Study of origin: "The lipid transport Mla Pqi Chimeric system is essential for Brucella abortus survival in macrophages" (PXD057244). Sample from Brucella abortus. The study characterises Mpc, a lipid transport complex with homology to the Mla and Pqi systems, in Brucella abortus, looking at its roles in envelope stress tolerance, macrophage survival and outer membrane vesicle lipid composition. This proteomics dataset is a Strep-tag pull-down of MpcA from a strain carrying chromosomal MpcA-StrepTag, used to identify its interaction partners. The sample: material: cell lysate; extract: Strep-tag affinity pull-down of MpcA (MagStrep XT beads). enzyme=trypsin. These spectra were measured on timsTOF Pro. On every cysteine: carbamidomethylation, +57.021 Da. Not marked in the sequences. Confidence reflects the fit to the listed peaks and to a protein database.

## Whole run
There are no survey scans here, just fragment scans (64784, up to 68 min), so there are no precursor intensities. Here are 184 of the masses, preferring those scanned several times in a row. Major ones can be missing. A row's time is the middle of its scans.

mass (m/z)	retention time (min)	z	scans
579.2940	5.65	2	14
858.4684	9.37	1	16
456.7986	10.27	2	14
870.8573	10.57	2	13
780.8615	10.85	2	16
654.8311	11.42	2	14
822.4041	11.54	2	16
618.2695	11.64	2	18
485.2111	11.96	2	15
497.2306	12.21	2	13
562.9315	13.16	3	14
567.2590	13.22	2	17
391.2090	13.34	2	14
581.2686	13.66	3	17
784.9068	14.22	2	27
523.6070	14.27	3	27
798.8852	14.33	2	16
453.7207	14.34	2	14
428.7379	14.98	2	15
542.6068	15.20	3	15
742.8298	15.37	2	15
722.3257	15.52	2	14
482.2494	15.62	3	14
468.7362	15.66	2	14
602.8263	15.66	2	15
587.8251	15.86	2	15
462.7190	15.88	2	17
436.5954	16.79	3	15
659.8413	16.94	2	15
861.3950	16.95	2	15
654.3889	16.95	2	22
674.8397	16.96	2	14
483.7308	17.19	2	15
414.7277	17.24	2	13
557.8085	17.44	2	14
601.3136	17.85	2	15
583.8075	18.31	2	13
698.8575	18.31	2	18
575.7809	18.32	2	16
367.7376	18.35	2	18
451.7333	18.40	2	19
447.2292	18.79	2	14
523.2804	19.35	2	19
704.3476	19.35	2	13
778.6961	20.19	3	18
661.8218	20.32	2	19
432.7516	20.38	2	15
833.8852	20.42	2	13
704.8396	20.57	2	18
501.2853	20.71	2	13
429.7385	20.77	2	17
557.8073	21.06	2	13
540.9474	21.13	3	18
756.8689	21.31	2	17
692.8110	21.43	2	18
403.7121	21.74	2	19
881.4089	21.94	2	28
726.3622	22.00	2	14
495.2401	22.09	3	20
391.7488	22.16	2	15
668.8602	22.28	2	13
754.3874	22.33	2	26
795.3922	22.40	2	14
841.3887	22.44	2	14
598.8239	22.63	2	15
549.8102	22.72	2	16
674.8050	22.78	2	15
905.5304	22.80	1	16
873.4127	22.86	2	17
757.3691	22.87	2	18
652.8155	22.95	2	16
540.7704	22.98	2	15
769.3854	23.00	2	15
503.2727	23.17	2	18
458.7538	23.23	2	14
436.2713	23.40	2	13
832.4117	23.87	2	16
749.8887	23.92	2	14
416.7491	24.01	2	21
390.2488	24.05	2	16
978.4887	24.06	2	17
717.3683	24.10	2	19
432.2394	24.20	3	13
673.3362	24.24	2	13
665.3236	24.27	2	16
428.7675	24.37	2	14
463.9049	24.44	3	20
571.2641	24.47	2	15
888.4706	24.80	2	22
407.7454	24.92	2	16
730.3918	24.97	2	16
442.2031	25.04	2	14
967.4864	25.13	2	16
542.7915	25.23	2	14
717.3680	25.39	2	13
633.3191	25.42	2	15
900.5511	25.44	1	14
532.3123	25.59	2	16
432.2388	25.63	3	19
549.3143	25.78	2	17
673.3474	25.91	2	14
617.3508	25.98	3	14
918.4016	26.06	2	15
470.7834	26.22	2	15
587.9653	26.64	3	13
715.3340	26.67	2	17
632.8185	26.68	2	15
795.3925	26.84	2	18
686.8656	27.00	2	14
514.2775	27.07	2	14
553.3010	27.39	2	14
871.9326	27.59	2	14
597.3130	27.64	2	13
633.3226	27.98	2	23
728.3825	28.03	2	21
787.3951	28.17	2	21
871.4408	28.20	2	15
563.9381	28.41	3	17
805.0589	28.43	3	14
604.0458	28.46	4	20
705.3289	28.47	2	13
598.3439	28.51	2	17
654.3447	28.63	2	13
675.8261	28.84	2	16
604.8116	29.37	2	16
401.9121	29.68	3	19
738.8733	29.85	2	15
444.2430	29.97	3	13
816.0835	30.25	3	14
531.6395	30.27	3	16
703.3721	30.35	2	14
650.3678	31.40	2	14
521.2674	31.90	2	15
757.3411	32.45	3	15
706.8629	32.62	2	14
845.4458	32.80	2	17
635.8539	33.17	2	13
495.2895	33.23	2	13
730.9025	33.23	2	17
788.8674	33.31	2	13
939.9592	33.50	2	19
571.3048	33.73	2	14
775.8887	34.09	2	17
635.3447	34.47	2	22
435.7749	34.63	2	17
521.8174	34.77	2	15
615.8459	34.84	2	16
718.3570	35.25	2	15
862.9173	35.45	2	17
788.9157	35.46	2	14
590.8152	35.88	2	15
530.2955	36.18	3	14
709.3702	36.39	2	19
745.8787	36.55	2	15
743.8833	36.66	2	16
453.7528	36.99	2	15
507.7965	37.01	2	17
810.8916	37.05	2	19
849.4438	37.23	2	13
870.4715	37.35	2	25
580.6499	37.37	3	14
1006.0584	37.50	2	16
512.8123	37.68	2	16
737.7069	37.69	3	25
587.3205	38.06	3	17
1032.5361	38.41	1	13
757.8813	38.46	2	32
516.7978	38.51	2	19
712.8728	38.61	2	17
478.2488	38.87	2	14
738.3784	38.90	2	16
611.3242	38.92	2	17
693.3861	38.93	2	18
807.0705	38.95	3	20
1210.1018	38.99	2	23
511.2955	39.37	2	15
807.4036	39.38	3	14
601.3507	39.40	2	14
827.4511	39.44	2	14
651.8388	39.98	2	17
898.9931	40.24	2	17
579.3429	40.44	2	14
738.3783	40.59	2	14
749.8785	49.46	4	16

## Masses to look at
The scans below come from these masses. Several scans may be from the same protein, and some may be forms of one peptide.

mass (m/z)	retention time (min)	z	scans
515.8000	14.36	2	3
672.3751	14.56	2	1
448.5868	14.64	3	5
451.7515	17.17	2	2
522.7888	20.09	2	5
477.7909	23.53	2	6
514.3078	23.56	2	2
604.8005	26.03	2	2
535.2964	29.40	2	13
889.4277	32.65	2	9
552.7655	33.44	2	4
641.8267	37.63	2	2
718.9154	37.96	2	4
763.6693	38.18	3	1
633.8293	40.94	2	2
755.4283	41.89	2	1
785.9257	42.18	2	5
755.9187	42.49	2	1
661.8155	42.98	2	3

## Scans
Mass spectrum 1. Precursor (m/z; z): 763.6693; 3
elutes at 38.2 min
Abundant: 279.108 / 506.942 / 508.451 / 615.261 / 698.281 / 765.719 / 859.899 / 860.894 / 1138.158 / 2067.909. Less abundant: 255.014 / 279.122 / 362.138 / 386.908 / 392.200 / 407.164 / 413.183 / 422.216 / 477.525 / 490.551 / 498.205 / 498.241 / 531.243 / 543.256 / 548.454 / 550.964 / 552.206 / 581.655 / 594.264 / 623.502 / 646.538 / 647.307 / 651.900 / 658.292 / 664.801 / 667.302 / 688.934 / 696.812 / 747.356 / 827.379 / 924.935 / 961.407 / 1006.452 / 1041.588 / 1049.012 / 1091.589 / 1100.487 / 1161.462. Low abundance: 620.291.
Proposed sequence: GYGYEPFFVEGSEPADMHQ(deam)K (70%)
Protein: Probable phosphoketolase (BAB2_0836, Q2YK44), if the peptide is right
Interpreted peaks:
y7	827.38
y10	1100.49
y11²⁺	615.26
y12²⁺	664.80
y16²⁺	924.94
y17²⁺	1006.45
b8	961.41
b5-H2O	552.21

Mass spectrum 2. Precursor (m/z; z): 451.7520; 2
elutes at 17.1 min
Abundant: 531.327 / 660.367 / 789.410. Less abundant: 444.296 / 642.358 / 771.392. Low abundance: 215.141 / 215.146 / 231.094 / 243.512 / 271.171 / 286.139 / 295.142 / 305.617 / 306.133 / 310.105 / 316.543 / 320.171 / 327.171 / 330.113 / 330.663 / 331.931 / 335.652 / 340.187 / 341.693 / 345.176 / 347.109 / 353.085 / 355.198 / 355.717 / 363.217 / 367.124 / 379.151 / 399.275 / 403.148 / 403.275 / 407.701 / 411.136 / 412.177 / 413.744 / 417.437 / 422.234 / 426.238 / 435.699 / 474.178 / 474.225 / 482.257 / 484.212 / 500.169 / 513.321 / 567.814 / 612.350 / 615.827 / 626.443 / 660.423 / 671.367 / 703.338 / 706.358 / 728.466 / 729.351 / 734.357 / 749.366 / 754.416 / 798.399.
Proposed sequence: LEESGVIR (98%)
Protein: Lrp-1, leucine-responsive regulatory protein (lrp-1, Q57C11)
Interpreted peaks:
y4	444.30
y5	531.33
y6	660.37
y7	789.41
y5-H2O	513.32
y6-H2O	642.36
y7-H2O	771.39
a2	215.14
int. EESG	403.15

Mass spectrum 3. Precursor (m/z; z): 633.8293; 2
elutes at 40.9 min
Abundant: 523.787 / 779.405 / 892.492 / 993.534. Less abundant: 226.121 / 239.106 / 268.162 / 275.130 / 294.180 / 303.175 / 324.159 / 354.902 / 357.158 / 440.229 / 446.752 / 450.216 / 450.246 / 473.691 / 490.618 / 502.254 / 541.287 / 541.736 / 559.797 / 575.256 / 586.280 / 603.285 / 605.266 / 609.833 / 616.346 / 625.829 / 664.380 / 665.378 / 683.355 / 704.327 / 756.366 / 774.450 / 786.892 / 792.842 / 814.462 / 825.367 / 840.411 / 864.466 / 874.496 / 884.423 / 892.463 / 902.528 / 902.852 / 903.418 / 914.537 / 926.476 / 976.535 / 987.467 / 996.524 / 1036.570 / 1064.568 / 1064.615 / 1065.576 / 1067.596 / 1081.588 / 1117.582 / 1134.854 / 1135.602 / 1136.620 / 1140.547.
Proposed sequence: MAATLDTIFQR (99%)
Protein: Probable phosphoketolase (BAB2_0836, Q2YK44)
Interpreted peaks:
y2	303.18
y3	450.25
y5	664.38
y6	779.41
y7	892.49
y7²⁺	446.75
y8	993.53
y9	1064.57
y10	1135.60
b6	603.29
b7	704.33
y9-H2O²⁺	523.79
y10-H2O	1117.58
y10-NH3²⁺	559.80
b4-H2O	357.16
y9+i	1065.58

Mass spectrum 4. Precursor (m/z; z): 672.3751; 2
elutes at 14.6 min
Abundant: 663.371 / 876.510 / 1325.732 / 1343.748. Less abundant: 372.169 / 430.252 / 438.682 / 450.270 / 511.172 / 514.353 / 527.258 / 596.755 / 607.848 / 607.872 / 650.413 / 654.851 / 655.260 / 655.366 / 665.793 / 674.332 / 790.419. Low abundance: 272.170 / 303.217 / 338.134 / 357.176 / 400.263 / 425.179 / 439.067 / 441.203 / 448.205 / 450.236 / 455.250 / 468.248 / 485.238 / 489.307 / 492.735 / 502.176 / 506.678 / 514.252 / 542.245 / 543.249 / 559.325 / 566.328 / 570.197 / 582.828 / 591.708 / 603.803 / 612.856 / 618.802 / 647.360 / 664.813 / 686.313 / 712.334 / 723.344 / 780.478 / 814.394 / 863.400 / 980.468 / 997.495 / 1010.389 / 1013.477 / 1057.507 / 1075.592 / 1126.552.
Proposed sequence: EPLQPEHIKPR (98%)
Protein: Probable phosphoketolase (BAB2_0836, Q2YK44)
Interpreted peaks:
y2	272.17
y3	400.26
y5	650.41
y7	876.51
y9²⁺	559.33
y10²⁺	607.85
b4	468.25
b4-H2O	450.24
precursor-H2O²⁺	663.37

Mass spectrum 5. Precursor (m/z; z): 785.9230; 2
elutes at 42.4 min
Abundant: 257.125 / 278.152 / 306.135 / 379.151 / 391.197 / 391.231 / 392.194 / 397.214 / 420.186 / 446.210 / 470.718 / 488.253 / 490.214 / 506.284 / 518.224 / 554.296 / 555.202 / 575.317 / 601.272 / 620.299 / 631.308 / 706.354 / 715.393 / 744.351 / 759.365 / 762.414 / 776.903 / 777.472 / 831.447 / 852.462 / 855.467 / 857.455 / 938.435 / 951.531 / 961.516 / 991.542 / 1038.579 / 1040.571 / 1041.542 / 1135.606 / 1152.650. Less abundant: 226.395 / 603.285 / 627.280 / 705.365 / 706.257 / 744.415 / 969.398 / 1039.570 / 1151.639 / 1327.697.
Proposed sequence: AANYLSVGQIYLMK (99%)
Protein: Probable phosphoketolase (BAB2_0836, Q2YK44)
Interpreted peaks:
y2	278.15
y3	391.23
y4	554.30
y7	852.46
y8	951.53
y9	1038.58
y10	1151.64
b3	257.13
b4	420.19
b6	620.30
b6-NH3	603.29
b8-NH3	759.37
precursor-H2O²⁺	776.90
int. NYL	391.20

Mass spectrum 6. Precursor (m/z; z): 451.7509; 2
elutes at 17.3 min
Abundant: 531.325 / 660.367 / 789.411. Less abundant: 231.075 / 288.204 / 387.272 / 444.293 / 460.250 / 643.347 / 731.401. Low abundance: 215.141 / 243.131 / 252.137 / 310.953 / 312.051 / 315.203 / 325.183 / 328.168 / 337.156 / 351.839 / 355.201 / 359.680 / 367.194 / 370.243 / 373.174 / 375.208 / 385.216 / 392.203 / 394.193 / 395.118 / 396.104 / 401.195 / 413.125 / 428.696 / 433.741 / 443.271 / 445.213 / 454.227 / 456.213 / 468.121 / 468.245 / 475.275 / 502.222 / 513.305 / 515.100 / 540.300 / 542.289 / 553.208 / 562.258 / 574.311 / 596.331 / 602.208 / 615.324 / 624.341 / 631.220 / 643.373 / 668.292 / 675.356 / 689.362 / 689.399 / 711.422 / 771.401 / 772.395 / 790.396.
The same precursor as scan 2 and at about the same time. Shared peaks include that scan's y4, y5, y6 and y7.
Proposed sequence: LEESGVIR (99%)
Protein: Lrp-1, leucine-responsive regulatory protein (lrp-1, Q57C11)
Interpreted peaks:
y2	288.20
y3	387.27
y4	444.29
y5	531.33
y6	660.37
y7	789.41
b2	243.13
y3-NH3	370.24
y6-NH3	643.35
y7-H2O	771.40
a2	215.14
int. ESGV	373.17

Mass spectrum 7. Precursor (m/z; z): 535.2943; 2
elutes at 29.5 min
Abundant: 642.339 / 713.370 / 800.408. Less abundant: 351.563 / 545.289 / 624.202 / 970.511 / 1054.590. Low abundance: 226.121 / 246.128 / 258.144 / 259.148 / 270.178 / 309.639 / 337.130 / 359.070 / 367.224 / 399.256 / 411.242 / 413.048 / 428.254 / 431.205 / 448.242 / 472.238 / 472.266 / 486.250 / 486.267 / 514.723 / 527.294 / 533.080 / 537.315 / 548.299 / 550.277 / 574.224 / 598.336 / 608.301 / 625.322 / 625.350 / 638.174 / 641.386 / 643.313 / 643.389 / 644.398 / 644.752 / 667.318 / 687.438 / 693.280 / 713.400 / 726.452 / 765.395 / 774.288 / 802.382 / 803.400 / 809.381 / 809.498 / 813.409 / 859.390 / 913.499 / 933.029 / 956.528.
Proposed sequence: VGISAPPCLR (99%)
Protein: Lrp-1, leucine-responsive regulatory protein (lrp-1, Q57C11)
Interpreted peaks:
y3	448.24
y4	545.29
y5	642.34
y6	713.37
y7	800.41
y8	913.50
y9	970.51
b3	270.18
b5	428.25
y3-NH3	431.21
y5-NH3	625.32
int. GIS	258.14

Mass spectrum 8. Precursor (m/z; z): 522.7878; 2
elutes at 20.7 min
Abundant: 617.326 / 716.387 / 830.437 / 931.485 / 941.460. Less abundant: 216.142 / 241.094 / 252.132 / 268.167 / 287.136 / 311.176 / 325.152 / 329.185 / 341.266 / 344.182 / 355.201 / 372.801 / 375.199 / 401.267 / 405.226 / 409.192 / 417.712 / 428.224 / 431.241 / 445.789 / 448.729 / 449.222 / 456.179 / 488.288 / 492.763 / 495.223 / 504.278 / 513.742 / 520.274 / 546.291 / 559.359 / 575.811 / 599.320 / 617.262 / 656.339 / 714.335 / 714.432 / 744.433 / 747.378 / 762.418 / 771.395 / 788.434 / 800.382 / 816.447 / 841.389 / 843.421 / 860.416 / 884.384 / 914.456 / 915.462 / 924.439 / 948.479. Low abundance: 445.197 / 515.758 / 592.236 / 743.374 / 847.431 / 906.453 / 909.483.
Proposed sequence: ITNVELAER (99%)
Protein: Lrp-1, leucine-responsive regulatory protein (lrp-1, Q57C11)
Interpreted peaks:
y3	375.20
y4	488.29
y5	617.33
y6	716.39
y7	830.44
y8	931.49
b3	329.19
y2-NH3	287.14
y5-H2O	599.32
y8-NH3	914.46
b3-H2O	311.18

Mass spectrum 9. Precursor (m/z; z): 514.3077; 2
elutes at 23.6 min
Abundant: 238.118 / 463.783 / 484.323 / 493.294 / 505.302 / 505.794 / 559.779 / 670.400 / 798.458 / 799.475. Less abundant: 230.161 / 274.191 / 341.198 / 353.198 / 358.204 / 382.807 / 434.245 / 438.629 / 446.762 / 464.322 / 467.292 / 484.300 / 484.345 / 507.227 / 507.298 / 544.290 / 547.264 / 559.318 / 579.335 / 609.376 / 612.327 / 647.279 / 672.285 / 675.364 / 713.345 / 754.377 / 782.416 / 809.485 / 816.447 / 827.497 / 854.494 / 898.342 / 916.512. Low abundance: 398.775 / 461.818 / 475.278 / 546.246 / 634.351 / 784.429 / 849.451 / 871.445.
Proposed sequence: TKQWPLVR (99%)
Protein: Lrp-1, leucine-responsive regulatory protein (lrp-1, Q57C11)
Interpreted peaks:
y2	274.19
y4	484.32
y5	670.40
y6	798.46
y7²⁺	463.78
b3	358.20
b4	544.29
y4-NH3	467.29
precursor-H2O²⁺	505.30
precursor-NH3²⁺	505.79

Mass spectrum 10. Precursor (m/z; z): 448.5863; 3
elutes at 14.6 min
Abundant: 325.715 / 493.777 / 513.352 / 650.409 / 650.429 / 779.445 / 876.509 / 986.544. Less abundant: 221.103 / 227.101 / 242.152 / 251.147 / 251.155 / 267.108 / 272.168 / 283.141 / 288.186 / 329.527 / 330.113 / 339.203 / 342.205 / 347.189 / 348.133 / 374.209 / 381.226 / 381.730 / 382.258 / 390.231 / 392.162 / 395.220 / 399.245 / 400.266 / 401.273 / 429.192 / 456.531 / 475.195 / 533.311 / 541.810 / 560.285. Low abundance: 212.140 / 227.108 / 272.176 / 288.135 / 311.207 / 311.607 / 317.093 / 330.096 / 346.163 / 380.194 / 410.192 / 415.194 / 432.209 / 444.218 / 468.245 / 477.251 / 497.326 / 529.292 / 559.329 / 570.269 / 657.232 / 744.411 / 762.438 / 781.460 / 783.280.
Same neutral mass as scan 4, at another charge and at about the same time. Shared peaks include that scan's b4, y2, y3, y5, y7 and y9²⁺.
Proposed sequence: EPLQPEHIKPR (99%)
Protein: Probable phosphoketolase (BAB2_0836, Q2YK44)
Interpreted peaks:
y2	272.18
y3	400.27
y4	513.35
y5	650.41
y6	779.45
y6²⁺	390.23
y7	876.51
y9²⁺	559.33
b2	227.10
b4	468.25
y3-H2O	382.26
y6-NH3	762.44
y6-H2O²⁺	381.23
y8-H2O	986.54
y8-H2O²⁺	493.78
int. LQ	242.15
int. EH	267.11
int. PLQ	339.20
int. EHI	380.19

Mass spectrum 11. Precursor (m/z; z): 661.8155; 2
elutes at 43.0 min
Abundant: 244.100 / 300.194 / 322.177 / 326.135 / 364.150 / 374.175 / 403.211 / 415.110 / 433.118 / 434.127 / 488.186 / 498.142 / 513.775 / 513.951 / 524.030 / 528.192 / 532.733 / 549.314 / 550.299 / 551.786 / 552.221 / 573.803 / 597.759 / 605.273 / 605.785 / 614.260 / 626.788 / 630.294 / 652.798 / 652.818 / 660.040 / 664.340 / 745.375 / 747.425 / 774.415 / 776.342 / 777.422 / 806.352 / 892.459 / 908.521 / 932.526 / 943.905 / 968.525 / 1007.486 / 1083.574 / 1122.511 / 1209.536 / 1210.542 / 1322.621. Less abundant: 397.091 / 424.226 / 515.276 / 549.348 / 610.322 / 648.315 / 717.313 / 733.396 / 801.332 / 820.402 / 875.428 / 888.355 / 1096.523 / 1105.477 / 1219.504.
Proposed sequence: LSDDDLDNLFR (99%)
Protein: Probable phosphoketolase (BAB2_0836, Q2YK44)
Interpreted peaks:
y4	549.31
y5	664.34
y6	777.42
y7	892.46
y8	1007.49
y9	1122.51
y10	1209.54
y10²⁺	605.27
b8	888.36
y7-NH3	875.43
y9-NH3	1105.48
b5-H2O	528.19
precursor-H2O²⁺	652.82
precursor	1322.62
int. SDDD	433.12
y10+i	1210.54

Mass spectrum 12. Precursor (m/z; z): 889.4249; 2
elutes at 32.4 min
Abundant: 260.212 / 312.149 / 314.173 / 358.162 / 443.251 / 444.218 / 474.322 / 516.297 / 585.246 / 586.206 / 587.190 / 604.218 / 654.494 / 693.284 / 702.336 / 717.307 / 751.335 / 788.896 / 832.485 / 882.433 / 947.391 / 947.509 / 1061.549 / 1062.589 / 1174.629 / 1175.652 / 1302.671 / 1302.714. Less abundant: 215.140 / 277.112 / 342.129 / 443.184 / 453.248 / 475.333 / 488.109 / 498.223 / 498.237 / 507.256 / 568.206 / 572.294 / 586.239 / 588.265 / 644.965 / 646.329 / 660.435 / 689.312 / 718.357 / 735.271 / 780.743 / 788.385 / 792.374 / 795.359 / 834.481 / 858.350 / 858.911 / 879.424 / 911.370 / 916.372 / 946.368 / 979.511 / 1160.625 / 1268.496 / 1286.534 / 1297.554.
Proposed sequence: none found

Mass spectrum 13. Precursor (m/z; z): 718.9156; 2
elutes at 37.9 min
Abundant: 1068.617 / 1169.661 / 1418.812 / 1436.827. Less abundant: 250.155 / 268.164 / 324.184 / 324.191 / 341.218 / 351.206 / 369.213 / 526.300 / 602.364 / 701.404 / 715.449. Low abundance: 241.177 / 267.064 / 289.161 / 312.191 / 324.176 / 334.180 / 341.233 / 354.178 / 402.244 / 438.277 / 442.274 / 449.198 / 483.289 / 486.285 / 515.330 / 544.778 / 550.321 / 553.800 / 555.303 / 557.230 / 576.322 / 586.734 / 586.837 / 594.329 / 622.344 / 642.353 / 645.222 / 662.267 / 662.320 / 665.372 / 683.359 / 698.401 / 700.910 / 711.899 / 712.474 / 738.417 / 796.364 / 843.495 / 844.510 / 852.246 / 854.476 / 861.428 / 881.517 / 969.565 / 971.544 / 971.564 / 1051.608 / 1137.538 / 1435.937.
Proposed sequence: GPLTPQQLSLINR (99%)
Protein: Probable phosphoketolase (BAB2_0836, Q2YK44)
Interpreted peaks:
y2	289.16
y3	402.24
y4	515.33
y5	602.36
y6	715.45
y7	843.50
y8	971.56
y8²⁺	486.29
y9	1068.62
y10	1169.66
b3	268.16
b4	369.21
b6	594.33
y9-NH3²⁺	526.30
b3-H2O	250.16
b4-H2O	351.21
b6-H2O	576.32
a4	341.22
precursor	1436.83
int. PLT	312.19
int. PQQ	354.18

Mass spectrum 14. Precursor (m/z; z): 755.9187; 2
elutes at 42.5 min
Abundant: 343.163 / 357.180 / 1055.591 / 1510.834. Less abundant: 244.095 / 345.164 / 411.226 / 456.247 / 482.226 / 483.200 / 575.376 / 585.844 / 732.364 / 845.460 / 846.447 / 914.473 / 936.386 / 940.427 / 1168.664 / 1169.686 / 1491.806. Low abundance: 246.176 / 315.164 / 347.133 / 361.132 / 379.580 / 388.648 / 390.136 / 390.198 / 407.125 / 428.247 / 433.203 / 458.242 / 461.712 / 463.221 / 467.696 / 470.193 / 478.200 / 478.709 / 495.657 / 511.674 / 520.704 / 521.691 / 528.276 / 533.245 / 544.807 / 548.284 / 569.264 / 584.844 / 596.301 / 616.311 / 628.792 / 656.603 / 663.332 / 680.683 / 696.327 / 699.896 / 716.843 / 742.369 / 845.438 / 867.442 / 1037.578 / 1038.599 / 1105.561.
Proposed sequence: DGAVLPILHLN(deam)GYK (30%)
Protein: Probable phosphoketolase (BAB2_0836, Q2YK44), if the peptide is right
Interpreted peaks:
y4	482.23
y6	732.36
y7	845.46
y9	1055.59
y10	1168.66
y10²⁺	584.84
b3	244.10
b4	343.16
b5	456.25
precursor	1510.83

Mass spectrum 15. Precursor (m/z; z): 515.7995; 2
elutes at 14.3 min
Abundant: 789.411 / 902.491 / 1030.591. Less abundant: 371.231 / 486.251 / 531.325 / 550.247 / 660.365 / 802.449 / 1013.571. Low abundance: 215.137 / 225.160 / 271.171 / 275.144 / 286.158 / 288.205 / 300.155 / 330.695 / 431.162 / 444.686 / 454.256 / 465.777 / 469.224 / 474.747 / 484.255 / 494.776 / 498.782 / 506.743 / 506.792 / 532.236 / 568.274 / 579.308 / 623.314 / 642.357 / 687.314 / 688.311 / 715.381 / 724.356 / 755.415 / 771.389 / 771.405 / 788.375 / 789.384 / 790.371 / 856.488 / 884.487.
Compared with scan 2, this peptide measures about 128.09 Da heavier. Shared peaks include scan 2's y5, y6 and y7.
Proposed sequence: KLEESGVIR (99%)
Protein: Lrp-1, leucine-responsive regulatory protein (lrp-1, Q57C11)
Interpreted peaks:
y2	288.21
y5	531.33
y6	660.37
y7	789.41
y8	902.49
b3	371.23
b8	856.49
y6-H2O	642.36
y7-H2O	771.41
y8-H2O	884.49
b2-NH3	225.16
precursor-H2O²⁺	506.79
precursor	1030.59

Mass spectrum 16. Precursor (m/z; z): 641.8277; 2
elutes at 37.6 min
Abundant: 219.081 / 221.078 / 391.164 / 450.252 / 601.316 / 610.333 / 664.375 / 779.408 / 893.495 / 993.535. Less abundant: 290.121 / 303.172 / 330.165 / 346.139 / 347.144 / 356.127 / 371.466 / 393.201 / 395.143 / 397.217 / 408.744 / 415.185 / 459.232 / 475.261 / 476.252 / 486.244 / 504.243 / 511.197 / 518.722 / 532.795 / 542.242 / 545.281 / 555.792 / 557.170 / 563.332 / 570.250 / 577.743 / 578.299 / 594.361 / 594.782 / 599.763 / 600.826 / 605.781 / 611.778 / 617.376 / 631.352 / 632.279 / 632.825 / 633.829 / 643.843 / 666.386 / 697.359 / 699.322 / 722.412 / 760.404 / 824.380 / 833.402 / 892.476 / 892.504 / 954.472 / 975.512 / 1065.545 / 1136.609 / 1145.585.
Against scan 3, the neutral mass is about 16.00 Da heavier. The peaks in common include scan 3's y2, y3, y5, y6, y7 and y8.
Proposed sequence: M(ox)AATLDTIFQR (99%)
Protein: Probable phosphoketolase (BAB2_0836, Q2YK44)
Interpreted peaks:
y2	303.17
y3	450.25
y4	563.33
y5	664.38
y6	779.41
y7	892.48
y8	993.54
y9²⁺	532.80
b2	219.08
b3	290.12
b4	391.16
b5	504.24
b8	833.40
y8-H2O	975.51
b5-H2O	486.24
a5	476.25
precursor-H2O²⁺	632.83
int. TLD	330.17

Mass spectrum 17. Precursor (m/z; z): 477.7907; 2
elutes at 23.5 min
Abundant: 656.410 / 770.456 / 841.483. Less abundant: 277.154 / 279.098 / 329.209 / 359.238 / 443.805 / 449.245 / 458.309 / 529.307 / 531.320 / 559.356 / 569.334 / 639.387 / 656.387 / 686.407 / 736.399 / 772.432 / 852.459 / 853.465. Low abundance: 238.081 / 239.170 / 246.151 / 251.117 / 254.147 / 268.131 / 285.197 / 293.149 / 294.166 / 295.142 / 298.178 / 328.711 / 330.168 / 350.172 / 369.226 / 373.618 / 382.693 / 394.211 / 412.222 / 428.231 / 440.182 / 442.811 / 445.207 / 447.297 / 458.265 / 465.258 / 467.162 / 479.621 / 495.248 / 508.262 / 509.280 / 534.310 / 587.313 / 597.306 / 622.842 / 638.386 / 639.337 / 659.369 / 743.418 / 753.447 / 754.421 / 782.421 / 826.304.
Proposed sequence: IANPTVLAR (99%)
Protein: Probable phosphoketolase (BAB2_0836, Q2YK44)
Interpreted peaks:
y3	359.24
y4	458.31
y5	559.36
y6	656.41
y6²⁺	328.71
y7	770.46
y8	841.48
y6-H2O	638.39
y6-NH3	639.39
int. PTV	298.18
int. NPTV	412.22

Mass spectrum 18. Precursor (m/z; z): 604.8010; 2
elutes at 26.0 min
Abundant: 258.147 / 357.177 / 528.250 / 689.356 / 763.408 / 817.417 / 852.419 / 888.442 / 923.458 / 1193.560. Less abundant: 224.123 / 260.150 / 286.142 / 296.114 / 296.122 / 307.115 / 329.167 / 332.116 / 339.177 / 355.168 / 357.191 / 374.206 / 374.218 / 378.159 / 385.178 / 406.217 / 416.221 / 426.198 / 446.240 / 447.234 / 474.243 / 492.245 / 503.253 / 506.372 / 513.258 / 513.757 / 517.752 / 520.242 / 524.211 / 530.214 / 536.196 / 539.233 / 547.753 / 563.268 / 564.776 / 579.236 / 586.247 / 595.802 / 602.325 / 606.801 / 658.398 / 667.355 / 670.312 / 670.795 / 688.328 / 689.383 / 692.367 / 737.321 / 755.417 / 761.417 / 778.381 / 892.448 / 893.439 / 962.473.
Proposed sequence: unidentified

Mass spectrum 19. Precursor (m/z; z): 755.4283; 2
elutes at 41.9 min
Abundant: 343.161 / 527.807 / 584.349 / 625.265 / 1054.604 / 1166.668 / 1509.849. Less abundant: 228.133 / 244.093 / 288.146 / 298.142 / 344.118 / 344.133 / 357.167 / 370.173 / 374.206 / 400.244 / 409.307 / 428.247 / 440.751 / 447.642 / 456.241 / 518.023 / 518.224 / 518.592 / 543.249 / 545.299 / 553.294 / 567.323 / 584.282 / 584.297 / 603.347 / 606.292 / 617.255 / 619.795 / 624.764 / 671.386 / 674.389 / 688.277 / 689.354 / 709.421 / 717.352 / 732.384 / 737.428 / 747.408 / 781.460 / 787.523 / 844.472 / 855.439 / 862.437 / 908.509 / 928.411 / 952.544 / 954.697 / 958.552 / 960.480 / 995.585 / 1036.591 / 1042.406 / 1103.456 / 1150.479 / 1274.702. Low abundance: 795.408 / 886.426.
Proposed sequence: DGAVLPILHLNGYK (90%)
Protein: Probable phosphoketolase (BAB2_0836, Q2YK44)
Interpreted peaks:
y7	844.47
y9	1054.60
y9²⁺	527.81
y10²⁺	584.35
b3	244.09
b4	343.16
b5	456.24
b6	553.29
a5	428.25
precursor	1509.85
int. GAV	228.13

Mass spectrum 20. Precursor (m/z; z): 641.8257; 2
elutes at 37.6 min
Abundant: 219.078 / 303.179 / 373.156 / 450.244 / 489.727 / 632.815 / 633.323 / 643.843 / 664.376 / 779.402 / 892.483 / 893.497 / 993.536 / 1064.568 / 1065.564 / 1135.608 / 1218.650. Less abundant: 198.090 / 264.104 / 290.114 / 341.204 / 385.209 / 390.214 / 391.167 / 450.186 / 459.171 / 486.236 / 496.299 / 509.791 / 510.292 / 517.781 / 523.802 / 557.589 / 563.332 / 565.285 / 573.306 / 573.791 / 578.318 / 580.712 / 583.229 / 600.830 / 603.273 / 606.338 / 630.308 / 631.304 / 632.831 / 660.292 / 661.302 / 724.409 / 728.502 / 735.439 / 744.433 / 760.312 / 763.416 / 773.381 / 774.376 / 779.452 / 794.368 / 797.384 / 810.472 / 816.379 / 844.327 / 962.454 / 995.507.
The same precursor as scan 16 and at about the same time. The peaks in common include scan 16's b4, y2, y3, y4, y5, y6, y7 and y8.
Proposed sequence: M(ox)AATLDTIFQR (99%)
Protein: Probable phosphoketolase (BAB2_0836, Q2YK44)
Interpreted peaks:
y2	303.18
y3	450.24
y4	563.33
y5	664.38
y6	779.40
y7	892.48
y8	993.54
y9	1064.57
y10	1135.61
b2	219.08
b3	290.11
b4	391.17
b4-H2O	373.16
b5-H2O	486.24
b9-H2O	962.45
precursor-H2O²⁺	632.82
precursor-NH3²⁺	633.32
y9+i	1065.56

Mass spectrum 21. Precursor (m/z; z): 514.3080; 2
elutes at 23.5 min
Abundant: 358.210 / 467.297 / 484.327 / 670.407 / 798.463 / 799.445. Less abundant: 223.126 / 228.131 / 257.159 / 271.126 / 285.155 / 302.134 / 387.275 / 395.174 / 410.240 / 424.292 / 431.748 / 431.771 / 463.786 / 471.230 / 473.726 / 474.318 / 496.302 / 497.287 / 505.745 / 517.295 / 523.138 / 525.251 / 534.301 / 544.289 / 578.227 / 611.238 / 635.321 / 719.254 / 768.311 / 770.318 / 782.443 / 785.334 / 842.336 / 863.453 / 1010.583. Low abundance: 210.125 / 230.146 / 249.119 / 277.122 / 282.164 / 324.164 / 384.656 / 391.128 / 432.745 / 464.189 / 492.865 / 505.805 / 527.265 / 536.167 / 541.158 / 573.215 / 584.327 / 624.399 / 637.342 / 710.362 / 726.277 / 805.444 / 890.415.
The same precursor as scan 9 and at about the same time. Shared peaks include scan 9's b3, b4, y4, y5, y6 and y7²⁺.
Proposed sequence: TKQWPLVR (99%)
Protein: Lrp-1, leucine-responsive regulatory protein (lrp-1, Q57C11)
Interpreted peaks:
y3	387.28
y4	484.33
y5	670.41
y6	798.46
y7²⁺	463.79
b2	230.15
b3	358.21
b4	544.29
y2-NH3	257.16
y4-NH3	467.30
b4-NH3	527.27

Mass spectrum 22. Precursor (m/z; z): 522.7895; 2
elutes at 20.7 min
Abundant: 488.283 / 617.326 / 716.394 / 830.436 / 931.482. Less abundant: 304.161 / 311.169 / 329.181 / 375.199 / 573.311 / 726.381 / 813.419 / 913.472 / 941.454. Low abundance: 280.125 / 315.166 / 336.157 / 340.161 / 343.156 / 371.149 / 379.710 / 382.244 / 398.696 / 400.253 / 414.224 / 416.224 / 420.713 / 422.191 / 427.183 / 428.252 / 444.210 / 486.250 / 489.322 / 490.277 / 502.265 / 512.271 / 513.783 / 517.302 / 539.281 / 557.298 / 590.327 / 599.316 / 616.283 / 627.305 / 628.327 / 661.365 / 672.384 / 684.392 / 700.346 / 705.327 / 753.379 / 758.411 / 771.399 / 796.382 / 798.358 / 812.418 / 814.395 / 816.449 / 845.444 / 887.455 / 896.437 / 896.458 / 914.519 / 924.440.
Same precursor as scan 8 and at about the same time. Shared peaks include scan 8's b3, y3, y4, y5, y6, y7 and y8.
Proposed sequence: ITNVELAER (99%)
Protein: Lrp-1, leucine-responsive regulatory protein (lrp-1, Q57C11)
Interpreted peaks:
y2	304.16
y3	375.20
y4	488.28
y5	617.33
y6	716.39
y7	830.44
y8	931.48
b3	329.18
b4	428.25
b5	557.30
y5-H2O	599.32
y7-H2O	812.42
y7-NH3	813.42
y8-H2O	913.47
b3-H2O	311.17
b5-H2O	539.28
a4	400.25
precursor-H2O²⁺	513.78
int. TNV	315.17
int. TNVE	444.21
Probably mixed in: LSSPATLNSR/2 at m/z 523.28, with y5 590.33, y6 661.37, y7 758.41, y8 845.44

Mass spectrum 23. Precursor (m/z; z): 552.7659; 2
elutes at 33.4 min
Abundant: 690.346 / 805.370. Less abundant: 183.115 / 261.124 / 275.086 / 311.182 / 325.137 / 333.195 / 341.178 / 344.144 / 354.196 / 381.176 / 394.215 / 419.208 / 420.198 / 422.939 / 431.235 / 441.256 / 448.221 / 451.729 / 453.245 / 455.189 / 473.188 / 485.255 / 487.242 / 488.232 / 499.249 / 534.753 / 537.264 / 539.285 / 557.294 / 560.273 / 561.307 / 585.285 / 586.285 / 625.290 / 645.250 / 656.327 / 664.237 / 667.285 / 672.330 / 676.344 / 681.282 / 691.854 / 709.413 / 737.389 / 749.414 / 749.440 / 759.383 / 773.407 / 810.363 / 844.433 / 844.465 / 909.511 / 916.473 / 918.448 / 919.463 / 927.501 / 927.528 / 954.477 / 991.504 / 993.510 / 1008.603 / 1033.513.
Proposed sequence: ADLDEIDWK (99%)
Protein: Lrp-1, leucine-responsive regulatory protein (lrp-1, Q57C11)
Interpreted peaks:
y2	333.20
y3	448.22
y4	561.31
y5	690.35
y6	805.37
y7	918.45
y5-H2O	672.33
int. DLD	344.14
int. DLDE	473.19

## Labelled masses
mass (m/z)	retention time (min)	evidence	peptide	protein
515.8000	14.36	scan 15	KLEESGVIR	lrp-1
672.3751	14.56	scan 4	EPLQPEHIKPR	BAB2_0836
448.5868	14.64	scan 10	EPLQPEHIKPR	BAB2_0836
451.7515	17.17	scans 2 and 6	LEESGVIR	lrp-1
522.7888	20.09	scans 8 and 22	ITNVELAER	lrp-1
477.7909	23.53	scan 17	IANPTVLAR	BAB2_0836
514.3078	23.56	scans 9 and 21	TKQWPLVR	lrp-1
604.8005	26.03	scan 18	unlabelled	-
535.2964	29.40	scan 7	VGISAPPCLR	lrp-1
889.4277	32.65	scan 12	unlabelled	-
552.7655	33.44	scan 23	ADLDEIDWK	lrp-1
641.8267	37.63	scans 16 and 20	M(ox)AATLDTIFQR	BAB2_0836
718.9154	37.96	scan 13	GPLTPQQLSLINR	BAB2_0836
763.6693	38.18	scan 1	GYGYEPFFVEGSEPADMHQ(deam)K (uncertain)	BAB2_0836, if the peptide is right
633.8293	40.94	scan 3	MAATLDTIFQR	BAB2_0836
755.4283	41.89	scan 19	DGAVLPILHLNGYK	BAB2_0836
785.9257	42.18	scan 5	AANYLSVGQIYLMK	BAB2_0836
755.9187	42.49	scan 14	DGAVLPILHLN(deam)GYK (only a guess)	BAB2_0836, if the peptide is right
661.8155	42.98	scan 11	LSDDDLDNLFR	BAB2_0836

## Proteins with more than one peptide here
- Scans 2, 6, 7, 8, 9, 15, 21, 22 and 23: 6 peptides of Lrp-1, leucine-responsive regulatory protein (lrp-1, Q57C11). These scans cover residues 5-13, 24-42, 46-54 and 92-99 of its 156 residues.
- Scans 3, 4, 5, 10, 11, 13, 16, 17, 19 and 20: 7 peptides of Probable phosphoketolase (BAB2_0836, Q2YK44). These scans cover residues 5-17, 21-34, 40-50, 195-228 and 249-259 of its 789 residues. Scans 1 and 14 may belong here too.